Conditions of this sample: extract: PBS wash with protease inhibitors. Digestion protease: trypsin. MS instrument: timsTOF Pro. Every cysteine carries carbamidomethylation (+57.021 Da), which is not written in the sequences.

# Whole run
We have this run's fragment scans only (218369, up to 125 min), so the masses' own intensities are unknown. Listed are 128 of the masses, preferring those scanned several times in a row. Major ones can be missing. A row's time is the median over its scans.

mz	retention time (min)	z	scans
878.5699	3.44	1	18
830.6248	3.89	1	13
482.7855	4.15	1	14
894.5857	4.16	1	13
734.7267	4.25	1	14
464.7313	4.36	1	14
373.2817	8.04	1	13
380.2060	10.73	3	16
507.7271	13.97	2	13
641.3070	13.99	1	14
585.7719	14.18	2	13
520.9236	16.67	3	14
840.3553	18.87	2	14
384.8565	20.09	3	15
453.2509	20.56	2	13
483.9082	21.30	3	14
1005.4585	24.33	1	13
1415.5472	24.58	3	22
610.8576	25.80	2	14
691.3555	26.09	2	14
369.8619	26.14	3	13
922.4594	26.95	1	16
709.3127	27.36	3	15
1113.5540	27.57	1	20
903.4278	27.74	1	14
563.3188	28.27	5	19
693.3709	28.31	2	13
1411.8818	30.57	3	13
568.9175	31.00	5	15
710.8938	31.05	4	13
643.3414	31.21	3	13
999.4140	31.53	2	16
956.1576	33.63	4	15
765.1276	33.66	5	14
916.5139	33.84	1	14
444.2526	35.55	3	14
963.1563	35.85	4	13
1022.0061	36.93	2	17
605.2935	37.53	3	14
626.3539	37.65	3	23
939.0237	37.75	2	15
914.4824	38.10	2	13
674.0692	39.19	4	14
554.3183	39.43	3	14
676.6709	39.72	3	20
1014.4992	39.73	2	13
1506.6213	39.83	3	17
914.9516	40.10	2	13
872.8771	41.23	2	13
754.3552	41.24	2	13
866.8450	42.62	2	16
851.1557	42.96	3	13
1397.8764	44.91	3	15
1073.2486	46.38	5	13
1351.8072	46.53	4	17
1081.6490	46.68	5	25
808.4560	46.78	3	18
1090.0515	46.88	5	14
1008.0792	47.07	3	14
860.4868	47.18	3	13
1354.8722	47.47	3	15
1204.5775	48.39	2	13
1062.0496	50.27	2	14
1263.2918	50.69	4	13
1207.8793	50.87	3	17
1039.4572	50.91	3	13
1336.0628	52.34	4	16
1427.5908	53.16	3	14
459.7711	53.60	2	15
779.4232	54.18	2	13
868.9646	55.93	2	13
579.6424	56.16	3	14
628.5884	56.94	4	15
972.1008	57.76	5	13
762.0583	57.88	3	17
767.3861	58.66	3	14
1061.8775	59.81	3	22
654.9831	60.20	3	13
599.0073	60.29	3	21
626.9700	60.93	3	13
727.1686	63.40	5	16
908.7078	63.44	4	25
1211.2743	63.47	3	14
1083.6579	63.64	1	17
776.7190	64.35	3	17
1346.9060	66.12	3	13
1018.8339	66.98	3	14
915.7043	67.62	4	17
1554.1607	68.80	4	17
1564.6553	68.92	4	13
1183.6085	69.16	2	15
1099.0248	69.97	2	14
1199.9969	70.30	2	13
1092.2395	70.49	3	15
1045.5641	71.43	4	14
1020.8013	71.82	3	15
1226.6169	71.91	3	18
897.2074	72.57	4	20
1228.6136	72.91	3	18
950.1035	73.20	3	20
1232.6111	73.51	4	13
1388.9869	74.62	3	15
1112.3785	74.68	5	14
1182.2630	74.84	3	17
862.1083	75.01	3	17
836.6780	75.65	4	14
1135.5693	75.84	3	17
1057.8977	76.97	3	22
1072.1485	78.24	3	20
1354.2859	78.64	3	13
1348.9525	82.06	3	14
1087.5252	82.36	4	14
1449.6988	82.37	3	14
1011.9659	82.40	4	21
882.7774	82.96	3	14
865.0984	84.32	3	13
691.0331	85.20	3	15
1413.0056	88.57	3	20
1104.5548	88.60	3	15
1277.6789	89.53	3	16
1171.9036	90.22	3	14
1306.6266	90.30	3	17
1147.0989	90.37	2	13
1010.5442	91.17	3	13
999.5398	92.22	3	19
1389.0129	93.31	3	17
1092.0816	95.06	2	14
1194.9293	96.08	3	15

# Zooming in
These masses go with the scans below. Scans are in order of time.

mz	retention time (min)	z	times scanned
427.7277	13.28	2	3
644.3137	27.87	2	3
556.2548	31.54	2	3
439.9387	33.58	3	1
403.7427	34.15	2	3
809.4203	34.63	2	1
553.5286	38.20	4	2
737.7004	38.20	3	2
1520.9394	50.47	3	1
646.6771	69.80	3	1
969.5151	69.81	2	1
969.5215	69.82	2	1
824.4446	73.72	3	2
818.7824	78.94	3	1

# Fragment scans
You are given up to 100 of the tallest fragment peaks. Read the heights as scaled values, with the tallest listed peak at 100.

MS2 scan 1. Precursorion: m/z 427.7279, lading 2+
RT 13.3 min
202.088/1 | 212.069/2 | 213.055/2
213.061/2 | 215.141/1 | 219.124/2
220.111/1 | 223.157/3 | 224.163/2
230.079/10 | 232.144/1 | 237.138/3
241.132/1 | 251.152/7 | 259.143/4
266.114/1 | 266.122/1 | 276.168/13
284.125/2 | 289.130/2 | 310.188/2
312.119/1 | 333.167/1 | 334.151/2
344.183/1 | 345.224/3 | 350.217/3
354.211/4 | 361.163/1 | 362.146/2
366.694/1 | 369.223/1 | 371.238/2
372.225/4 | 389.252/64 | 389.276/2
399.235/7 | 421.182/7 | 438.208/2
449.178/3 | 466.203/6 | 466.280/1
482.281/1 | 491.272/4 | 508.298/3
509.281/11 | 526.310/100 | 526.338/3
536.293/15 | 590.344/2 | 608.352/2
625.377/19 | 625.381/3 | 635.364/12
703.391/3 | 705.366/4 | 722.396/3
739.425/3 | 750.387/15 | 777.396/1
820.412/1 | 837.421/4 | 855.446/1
Labelled peaks: 276.168 is y2 +TR; 389.252 is y3 +L; 526.310 is y4 +H; 625.377 is y5 +V; 739.425 is y6 +N; 230.079 is b2 +[+27.9949]-SN; 466.203 is b4 +VH; 259.143 is y2-17; 371.238 is y3-18; 372.225 is y3-17; 508.298 is y4-18; 509.281 is y4-17; 608.352 is y5-17; 722.396 is y6-17; 212.069 is b2-18; 213.055 is b2-17; 312.119 is b3-17; 449.178 is b4-17; 438.208 is a4; 215.141 is int(LT); 223.157 is int(HL-28); 237.138 is int(VH); 251.152 is int(HL); 350.217 is int(VHL)
Likeliest peptide: [+27.9949]-SNVHLTR, 0.80; else S[+27.9949]NVHLTR, 0.10
Positional isomers that this scan does not fully resolve.

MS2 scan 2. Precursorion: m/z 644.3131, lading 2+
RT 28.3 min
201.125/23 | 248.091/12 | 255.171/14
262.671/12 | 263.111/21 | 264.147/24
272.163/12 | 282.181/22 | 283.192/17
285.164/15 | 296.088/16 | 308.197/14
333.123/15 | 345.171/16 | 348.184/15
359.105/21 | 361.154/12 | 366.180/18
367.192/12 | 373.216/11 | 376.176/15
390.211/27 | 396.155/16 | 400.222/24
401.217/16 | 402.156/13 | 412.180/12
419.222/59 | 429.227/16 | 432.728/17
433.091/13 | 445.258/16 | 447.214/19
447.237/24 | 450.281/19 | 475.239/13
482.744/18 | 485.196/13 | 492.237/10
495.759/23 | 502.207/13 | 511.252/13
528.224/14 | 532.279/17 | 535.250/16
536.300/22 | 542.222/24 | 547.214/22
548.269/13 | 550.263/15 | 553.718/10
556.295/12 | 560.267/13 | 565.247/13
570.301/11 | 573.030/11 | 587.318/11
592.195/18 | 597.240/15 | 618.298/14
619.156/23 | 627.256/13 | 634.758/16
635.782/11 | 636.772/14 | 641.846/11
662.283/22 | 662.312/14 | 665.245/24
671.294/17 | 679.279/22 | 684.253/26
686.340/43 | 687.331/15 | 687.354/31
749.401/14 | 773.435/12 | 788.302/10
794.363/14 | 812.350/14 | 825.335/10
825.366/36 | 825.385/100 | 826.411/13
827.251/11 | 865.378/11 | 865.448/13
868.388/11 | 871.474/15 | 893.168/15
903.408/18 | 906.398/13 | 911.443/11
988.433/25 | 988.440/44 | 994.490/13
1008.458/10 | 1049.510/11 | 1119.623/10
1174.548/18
Labelled peaks: 348.184 is y4; 419.222 is y5 +A; 548.269 is y6 +E; 662.312 is y7 +N; 825.366 is y8 +Y; 988.440 is y9 +Y; 1174.548 is y11 +SV; 201.125 is b2 +IS; 401.217 is y5-18; 535.250 is y10-18^2+; 282.181 is b3-18
Likeliest peptide: ISVYYNEASGGK, 0.99

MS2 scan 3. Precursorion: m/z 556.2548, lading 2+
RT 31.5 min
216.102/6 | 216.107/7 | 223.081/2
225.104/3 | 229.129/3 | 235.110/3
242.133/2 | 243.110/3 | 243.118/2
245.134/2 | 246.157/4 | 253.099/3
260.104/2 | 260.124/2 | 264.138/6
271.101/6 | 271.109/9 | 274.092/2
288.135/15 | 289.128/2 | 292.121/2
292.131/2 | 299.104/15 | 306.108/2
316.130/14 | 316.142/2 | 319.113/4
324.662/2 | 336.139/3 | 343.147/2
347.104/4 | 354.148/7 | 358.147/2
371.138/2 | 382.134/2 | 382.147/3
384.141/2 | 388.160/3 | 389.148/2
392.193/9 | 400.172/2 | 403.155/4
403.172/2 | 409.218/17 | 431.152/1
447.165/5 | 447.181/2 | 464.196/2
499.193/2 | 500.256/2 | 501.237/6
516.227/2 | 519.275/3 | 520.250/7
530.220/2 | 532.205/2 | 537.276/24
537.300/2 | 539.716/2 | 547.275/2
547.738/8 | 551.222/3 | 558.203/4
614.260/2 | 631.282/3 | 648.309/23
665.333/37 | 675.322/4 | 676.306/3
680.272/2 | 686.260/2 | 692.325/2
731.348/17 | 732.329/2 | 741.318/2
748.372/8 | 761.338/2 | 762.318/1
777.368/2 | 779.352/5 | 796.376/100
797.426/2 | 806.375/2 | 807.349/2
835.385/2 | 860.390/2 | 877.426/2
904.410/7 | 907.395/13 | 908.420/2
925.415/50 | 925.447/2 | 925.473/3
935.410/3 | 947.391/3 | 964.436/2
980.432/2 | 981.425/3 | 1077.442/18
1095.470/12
Labelled peaks: 246.157 is y2 +AR; 409.218 is y3 +Y; 537.276 is y4 +Q; 665.333 is y5 +Q; 796.376 is y6 +M; 925.415 is y7 +E; 316.130 is b2 +WE; 447.165 is b3 +M; 229.129 is y2-17; 392.193 is y3-17; 520.250 is y4-17; 648.309 is y5-17; 324.662 is y5-17^2+; 779.352 is y6-17; 907.395 is y7-18; 558.203 is b4-17; 686.260 is b5-17; 288.135 is a2; 547.738 is p-17^2+; 260.104 is int(MQ); 292.131 is int(QY); 371.138 is int(EMQ-18); 388.160 is int(MQQ); 389.148 is int(EMQ); 551.222 is int(MQQY)
Likeliest peptide: WEMQQYAR, 0.99

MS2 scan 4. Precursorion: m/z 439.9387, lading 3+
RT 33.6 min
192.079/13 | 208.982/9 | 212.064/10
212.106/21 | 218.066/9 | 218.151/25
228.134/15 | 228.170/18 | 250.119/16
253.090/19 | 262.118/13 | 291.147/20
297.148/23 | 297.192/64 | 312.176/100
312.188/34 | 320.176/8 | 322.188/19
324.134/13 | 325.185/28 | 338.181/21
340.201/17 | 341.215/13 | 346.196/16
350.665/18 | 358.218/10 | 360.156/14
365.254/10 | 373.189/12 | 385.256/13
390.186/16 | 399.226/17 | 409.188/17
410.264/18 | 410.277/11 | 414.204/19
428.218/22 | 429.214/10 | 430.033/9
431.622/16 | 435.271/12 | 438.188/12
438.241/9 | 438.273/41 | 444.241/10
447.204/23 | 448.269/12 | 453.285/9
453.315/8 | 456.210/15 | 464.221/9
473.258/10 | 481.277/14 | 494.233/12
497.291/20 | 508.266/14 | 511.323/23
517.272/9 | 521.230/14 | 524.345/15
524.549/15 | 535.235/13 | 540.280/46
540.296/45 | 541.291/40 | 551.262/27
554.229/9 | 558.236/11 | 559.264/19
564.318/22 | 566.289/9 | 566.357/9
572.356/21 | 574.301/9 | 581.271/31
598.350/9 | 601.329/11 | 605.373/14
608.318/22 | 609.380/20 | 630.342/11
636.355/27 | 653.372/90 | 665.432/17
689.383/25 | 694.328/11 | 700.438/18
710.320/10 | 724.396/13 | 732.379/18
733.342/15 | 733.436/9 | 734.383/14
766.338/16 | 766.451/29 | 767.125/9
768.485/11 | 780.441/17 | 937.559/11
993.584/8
Labelled peaks: 312.176 is y2 +HR; 540.296 is y4 +ID; 653.372 is y5 +I; 766.451 is y6 +L; 993.584 is y9 +GGI; 497.291 is y9^2+; 228.170 is b2 +VK; 665.432 is b7; 572.356 is b11^2+; 409.188 is y3-18; 636.355 is y5-17; 228.134 is int(GGI); 325.185 is int(PGGI); 341.215 is int(GGIL); 438.273 is int(PGGIL)
Likeliest peptide: VKPGGILIIDHR, 0.99

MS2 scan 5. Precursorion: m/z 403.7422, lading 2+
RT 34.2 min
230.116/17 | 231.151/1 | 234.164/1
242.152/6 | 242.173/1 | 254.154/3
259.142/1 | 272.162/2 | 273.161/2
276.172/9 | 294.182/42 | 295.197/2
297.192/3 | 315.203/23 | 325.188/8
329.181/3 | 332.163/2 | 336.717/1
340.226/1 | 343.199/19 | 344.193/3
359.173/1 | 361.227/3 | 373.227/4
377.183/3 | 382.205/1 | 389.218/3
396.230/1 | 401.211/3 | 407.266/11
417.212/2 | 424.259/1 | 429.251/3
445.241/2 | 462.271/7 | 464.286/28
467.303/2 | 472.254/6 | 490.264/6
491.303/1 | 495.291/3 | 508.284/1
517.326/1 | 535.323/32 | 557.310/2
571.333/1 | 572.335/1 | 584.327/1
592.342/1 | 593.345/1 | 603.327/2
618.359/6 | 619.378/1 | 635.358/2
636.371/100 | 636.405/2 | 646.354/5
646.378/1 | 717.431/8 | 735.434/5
Labelled peaks: 294.182 is y2 +FK; 407.266 is y3 +L; 464.286 is y4 +G; 535.323 is y5 +A; 636.371 is y6 +T; 735.434 is y7 +V; 272.162 is b3 +AVT; 343.199 is b4 +A; 276.172 is y2-18; 618.359 is y6-18; 717.431 is y7-18; 254.154 is b3-18; 325.188 is b4-18; 382.205 is b5-18; 495.291 is b6-18; 315.203 is a4; 230.116 is int(TAG); 242.152 is int(AGL); 329.181 is int(VTAG); 389.218 is int(AGLF)
Likeliest peptide: AVTAGLFK, 0.99

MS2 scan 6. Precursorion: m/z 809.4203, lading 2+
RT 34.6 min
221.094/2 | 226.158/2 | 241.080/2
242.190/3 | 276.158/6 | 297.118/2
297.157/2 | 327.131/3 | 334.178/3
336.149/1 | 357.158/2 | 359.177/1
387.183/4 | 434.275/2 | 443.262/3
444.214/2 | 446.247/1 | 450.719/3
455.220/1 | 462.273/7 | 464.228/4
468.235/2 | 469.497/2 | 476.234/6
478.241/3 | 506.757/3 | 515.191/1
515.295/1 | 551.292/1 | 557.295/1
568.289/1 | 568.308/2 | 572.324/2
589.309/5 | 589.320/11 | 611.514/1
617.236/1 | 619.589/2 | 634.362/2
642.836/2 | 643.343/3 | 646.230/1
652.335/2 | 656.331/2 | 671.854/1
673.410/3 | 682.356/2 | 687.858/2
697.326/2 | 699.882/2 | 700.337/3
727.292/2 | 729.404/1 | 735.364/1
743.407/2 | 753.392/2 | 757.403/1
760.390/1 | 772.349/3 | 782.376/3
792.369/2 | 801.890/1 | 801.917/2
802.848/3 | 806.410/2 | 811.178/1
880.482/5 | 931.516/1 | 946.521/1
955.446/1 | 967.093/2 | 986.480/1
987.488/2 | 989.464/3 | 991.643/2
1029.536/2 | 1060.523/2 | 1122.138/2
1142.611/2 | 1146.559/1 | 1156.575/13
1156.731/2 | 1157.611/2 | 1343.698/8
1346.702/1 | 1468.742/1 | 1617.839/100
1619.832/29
Labelled peaks: 276.158 is y2 +EK; 476.234 is y4 +AE; 589.320 is y5 +L; 1156.575 is y10; 642.836 is y11^2+ +K; 221.094 is b2 +YG; 334.178 is b3 +L; 462.273 is b4 +K; 1029.536 is b9; 1142.611 is b10 +L; 671.854 is b12^2+ +AE; 387.183 is y3-18; 656.331 is b6-17; 506.757 is b9-17^2+; 434.275 is a4; 1617.839 is p; 643.343 is y11^2+ isotope
Likeliest peptide: YGLKPNDQILAEEK, 0.90

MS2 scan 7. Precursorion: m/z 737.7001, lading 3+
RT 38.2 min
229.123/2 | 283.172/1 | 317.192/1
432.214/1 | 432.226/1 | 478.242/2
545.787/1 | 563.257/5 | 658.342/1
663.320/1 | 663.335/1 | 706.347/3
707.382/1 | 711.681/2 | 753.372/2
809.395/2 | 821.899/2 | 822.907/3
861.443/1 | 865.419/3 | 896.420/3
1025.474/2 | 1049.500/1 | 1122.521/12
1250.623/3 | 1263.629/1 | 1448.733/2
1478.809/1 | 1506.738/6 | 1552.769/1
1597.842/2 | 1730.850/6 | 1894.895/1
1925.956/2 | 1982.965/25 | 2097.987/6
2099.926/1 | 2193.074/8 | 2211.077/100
Labelled peaks: none made
Likeliest peptide: no peptide assigned

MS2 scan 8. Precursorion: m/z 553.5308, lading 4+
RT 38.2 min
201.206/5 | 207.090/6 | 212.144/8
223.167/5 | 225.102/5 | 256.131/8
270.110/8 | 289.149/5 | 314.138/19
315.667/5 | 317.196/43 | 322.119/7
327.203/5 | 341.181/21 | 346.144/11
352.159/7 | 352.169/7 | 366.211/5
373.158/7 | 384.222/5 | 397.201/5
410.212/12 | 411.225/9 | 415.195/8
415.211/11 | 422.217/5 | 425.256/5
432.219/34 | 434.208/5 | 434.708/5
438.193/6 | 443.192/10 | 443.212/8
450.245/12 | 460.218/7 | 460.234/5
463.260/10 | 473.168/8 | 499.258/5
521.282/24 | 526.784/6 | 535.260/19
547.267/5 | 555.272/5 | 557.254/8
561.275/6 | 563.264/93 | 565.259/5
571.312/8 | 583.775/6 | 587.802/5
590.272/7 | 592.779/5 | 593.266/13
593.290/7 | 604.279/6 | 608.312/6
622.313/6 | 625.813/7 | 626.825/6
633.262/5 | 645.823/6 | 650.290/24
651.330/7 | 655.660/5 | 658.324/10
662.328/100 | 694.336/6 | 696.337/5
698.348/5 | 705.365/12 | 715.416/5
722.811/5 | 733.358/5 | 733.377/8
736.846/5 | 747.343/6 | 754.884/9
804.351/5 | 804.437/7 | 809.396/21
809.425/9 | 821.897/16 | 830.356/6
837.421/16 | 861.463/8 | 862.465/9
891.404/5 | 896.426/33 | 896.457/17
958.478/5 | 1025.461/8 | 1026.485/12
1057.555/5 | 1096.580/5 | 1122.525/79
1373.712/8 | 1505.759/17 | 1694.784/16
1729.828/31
Labelled peaks: none made
Likeliest peptide: unknown

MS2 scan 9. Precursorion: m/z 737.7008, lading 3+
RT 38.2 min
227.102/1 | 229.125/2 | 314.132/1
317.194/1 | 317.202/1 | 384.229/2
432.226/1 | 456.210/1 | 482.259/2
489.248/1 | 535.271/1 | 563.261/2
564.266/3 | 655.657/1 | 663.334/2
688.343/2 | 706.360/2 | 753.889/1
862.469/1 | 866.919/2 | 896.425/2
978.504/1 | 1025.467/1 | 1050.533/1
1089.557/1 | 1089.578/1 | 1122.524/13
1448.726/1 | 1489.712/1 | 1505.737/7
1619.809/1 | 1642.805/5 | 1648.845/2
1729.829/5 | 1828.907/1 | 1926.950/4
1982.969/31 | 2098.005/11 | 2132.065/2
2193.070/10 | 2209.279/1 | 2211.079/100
Labelled peaks: none made
Likeliest peptide: unassigned

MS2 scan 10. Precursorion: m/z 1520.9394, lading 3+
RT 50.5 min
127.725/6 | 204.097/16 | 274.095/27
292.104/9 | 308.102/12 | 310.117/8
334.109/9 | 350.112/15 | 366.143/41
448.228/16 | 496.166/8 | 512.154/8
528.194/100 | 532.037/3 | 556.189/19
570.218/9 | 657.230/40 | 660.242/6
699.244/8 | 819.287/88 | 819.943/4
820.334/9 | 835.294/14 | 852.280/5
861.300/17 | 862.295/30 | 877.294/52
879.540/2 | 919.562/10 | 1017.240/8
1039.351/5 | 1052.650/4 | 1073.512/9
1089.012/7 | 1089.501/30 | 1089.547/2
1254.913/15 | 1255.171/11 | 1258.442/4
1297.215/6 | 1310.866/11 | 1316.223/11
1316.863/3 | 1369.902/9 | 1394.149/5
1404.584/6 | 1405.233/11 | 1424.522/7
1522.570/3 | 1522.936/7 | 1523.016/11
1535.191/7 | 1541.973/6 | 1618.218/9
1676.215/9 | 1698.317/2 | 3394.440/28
Labelled peaks: none made
Likeliest peptide: no peptide assigned

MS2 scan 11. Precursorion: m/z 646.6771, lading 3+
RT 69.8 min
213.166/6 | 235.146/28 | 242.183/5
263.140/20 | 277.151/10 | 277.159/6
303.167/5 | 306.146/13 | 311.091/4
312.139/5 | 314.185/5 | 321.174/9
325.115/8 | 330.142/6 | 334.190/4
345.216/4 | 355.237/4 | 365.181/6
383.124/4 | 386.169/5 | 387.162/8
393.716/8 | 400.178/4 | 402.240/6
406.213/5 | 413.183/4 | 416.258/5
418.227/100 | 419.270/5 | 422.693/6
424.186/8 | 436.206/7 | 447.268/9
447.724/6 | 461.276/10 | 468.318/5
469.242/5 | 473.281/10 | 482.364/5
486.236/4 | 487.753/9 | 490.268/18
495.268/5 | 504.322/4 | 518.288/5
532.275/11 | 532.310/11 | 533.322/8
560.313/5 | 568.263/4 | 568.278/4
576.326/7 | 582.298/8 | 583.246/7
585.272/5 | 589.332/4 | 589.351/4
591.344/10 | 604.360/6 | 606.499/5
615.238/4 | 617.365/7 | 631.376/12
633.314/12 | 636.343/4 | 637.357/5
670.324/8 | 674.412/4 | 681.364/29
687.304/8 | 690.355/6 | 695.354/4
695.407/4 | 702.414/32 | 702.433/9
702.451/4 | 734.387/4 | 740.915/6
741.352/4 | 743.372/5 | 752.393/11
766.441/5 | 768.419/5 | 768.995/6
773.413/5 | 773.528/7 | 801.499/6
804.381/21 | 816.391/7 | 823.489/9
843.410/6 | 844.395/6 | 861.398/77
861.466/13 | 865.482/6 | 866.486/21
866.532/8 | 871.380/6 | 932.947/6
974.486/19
Labelled peaks: 418.227 is y4; 532.275 is y5 +N; 633.314 is y6 +T; 804.381 is y8 +GN; 861.398 is y9 +G; 974.486 is y10 +L; 487.753 is y10^2+; 263.140 is b2 +YV; 568.278 is b5 +AAY; 681.364 is b6 +L; 865.482 is b8 +LA; 365.181 is y7-18^2+; 843.410 is y9-18; 844.395 is y9-17; 422.693 is y9-17^2+; 235.146 is a2; 306.146 is int(AAY); 330.142 is int(NTN); 386.169 is int(NP[+15.9949]SA); 387.162 is int(GNTN); 461.276 is int(AYLL)
Likeliest peptide: YVAAYLLAVLGGNTNP[+15.9949]SAK, 0.65

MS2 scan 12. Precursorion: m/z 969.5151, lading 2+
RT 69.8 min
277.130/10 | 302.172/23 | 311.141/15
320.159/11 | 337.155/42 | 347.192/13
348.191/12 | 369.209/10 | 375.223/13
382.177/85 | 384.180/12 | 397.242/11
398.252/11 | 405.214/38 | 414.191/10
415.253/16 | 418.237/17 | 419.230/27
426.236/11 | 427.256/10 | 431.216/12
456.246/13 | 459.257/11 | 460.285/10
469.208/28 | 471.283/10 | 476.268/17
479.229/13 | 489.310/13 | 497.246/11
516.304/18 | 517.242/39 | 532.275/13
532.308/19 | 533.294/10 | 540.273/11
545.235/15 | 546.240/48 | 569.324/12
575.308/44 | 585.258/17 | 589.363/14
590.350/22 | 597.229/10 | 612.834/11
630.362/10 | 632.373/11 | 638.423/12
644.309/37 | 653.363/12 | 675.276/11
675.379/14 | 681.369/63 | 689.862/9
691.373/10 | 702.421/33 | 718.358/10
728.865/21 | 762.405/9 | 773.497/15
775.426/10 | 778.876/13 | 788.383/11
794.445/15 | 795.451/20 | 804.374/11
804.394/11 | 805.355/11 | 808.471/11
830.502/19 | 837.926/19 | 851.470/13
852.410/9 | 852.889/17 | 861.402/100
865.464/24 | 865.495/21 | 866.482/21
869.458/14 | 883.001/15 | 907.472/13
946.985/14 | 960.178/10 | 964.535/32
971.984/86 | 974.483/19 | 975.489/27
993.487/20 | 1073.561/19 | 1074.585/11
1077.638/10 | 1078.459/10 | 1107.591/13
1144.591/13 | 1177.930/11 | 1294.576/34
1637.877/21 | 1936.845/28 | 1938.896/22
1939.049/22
Labelled peaks: 418.237 is y4; 532.275 is y5 +N; 804.394 is y8 +GNT; 861.402 is y9 +G; 974.483 is y10 +L; 1073.561 is y11 +V; 1144.591 is y12 +A; 405.214 is b4; 681.369 is b6 +YL; 794.445 is b7 +L; 865.495 is b8 +A; 964.535 is b9 +V; 1077.638 is b10 +L; 479.229 is y10-17^2+; 653.363 is a6
Likeliest peptide: YVAAYLLAVLGGNTNP[+15.9949]SAK, 0.30

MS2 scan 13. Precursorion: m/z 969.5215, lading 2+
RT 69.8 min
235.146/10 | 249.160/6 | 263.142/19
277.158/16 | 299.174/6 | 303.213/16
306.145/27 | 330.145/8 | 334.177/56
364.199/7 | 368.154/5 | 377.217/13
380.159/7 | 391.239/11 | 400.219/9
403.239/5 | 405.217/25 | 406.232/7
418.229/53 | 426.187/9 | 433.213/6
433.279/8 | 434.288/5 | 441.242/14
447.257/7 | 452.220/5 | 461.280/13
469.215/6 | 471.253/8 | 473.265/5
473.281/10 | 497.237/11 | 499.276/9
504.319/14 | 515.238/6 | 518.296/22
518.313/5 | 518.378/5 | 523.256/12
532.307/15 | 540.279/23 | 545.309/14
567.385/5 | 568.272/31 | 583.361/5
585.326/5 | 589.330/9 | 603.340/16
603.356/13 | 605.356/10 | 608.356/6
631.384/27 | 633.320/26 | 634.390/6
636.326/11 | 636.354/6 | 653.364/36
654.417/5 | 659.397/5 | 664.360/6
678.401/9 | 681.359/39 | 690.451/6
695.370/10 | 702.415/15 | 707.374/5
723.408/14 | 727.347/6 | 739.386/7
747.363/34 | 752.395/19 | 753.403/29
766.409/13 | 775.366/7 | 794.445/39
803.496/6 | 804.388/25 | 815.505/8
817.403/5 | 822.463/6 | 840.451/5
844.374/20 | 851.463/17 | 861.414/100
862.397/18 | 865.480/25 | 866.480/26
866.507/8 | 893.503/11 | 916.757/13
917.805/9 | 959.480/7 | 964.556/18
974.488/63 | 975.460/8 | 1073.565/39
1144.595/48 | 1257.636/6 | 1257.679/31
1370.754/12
Labelled peaks: 418.229 is y4; 633.320 is y6 +TN; 747.363 is y7 +N; 804.388 is y8 +G; 861.414 is y9 +G; 974.488 is y10 +L; 1073.565 is y11 +V; 1144.595 is y12 +A; 1257.679 is y13 +L; 1370.754 is y14 +L; 263.142 is b2 +YV; 334.177 is b3 +A; 405.217 is b4 +A; 568.272 is b5 +Y; 681.359 is b6 +L; 794.445 is b7 +L; 865.480 is b8 +A; 964.556 is b9 +V; 400.219 is y4-18; 844.374 is y9-17; 235.146 is a2; 377.217 is a4; 540.279 is a5; 653.364 is a6; 306.145 is int(AAY); 866.480 is b8 isotope
Likeliest peptide: YVAAYLLAVLGGNTNP[+15.9949]SAK, 0.70

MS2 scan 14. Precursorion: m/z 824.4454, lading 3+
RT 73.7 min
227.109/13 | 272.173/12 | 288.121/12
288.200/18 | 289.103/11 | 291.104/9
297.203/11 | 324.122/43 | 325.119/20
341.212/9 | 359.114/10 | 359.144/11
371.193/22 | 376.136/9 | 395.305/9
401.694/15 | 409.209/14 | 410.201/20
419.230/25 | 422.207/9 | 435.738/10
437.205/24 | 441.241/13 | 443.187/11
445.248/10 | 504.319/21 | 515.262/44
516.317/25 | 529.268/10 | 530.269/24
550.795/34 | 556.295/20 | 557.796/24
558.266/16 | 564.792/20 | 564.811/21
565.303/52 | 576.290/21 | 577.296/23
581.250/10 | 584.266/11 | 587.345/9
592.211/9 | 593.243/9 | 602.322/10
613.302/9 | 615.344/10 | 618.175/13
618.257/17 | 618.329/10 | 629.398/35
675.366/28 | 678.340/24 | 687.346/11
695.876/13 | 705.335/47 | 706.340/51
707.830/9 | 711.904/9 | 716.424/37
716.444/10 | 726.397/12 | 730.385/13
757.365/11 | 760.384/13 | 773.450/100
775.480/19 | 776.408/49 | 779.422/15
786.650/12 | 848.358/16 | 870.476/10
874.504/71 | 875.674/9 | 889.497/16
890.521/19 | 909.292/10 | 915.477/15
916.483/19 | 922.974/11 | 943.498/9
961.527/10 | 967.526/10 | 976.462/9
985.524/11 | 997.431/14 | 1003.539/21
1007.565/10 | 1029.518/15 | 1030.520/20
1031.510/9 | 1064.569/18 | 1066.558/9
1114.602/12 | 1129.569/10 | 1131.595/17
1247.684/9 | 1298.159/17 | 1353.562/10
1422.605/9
Labelled peaks: none made
Likeliest peptide: unassigned

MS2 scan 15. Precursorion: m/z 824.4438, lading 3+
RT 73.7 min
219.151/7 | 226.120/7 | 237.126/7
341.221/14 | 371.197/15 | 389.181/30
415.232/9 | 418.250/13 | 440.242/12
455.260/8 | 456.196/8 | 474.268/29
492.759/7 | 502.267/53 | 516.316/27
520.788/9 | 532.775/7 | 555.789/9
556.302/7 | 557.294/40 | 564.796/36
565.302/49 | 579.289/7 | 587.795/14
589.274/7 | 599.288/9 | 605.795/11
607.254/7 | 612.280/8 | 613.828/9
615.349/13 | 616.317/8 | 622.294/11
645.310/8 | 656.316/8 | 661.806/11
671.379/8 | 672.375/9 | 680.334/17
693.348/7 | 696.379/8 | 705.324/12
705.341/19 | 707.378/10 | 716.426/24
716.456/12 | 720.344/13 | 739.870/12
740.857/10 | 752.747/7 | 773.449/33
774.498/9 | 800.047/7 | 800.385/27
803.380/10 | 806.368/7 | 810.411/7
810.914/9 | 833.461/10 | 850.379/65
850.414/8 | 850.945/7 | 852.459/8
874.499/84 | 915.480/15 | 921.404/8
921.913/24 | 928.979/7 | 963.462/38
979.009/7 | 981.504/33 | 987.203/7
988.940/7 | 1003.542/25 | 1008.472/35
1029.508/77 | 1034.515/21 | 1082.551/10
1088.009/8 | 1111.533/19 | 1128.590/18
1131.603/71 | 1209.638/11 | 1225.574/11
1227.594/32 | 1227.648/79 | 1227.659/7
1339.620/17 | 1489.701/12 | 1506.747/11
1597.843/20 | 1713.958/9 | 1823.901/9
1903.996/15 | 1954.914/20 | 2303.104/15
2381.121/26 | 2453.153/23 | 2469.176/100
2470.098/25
Labelled peaks: none made
Likeliest peptide: unknown

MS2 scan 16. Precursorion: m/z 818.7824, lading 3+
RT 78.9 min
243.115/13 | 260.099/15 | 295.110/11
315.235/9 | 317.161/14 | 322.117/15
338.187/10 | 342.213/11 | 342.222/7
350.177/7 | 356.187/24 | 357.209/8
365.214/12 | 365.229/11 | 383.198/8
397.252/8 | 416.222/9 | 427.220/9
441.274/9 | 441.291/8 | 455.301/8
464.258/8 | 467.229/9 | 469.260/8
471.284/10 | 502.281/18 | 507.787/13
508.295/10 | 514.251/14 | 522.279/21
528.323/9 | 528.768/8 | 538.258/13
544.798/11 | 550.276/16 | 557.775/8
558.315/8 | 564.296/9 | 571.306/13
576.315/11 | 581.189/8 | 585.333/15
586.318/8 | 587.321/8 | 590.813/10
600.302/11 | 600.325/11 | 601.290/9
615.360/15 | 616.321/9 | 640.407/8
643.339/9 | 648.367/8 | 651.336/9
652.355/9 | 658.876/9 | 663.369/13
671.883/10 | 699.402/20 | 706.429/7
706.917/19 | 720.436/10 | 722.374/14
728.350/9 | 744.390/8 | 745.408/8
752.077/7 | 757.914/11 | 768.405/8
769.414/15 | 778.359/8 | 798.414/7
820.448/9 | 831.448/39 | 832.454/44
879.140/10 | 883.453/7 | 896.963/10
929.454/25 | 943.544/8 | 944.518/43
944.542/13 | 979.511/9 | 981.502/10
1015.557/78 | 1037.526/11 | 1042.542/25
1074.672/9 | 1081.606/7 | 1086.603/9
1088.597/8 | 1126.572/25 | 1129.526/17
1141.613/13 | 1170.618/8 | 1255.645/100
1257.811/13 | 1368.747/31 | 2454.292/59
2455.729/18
Labelled peaks: 365.214 is y3 +AFK; 502.281 is y4 +H; 615.360 is y5 +L; 744.390 is y6 +E; 831.448 is y7 +S; 416.222 is y7^2+; 944.518 is y8 +L; 1015.557 is y9 +A; 1086.603 is y10 +A; 586.318 is b6; 699.402 is b7 +I; 929.454 is b9 +DD; 1042.542 is b10 +L; 1141.613 is b11 +V; 571.306 is b11^2+; 1255.645 is b13 +GG; 1368.747 is b14 +L; 464.258 is y8-17^2+; 648.367 is y13-18^2+; 590.813 is b12-18^2+
Likeliest peptide: GEAISKIDDLVGGLAALSELHAFK, 0.99

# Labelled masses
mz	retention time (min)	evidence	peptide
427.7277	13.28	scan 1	[+27.9949]-SNVHLTR (site uncertain)
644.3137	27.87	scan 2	ISVYYNEASGGK
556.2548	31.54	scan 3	WEMQQYAR
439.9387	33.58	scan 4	VKPGGILIIDHR
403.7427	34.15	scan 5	AVTAGLFK
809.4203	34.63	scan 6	YGLKPNDQILAEEK
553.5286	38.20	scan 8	unknown
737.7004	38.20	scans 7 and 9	unknown
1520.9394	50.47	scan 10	unknown
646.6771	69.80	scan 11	YVAAYLLAVLGGNTNP[+15.9949]SAK (uncertain)
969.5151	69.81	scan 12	YVAAYLLAVLGGNTNP[+15.9949]SAK (only a guess)
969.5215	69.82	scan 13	YVAAYLLAVLGGNTNP[+15.9949]SAK (uncertain)
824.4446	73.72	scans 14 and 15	unknown
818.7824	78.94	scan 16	GEAISKIDDLVGGLAALSELHAFK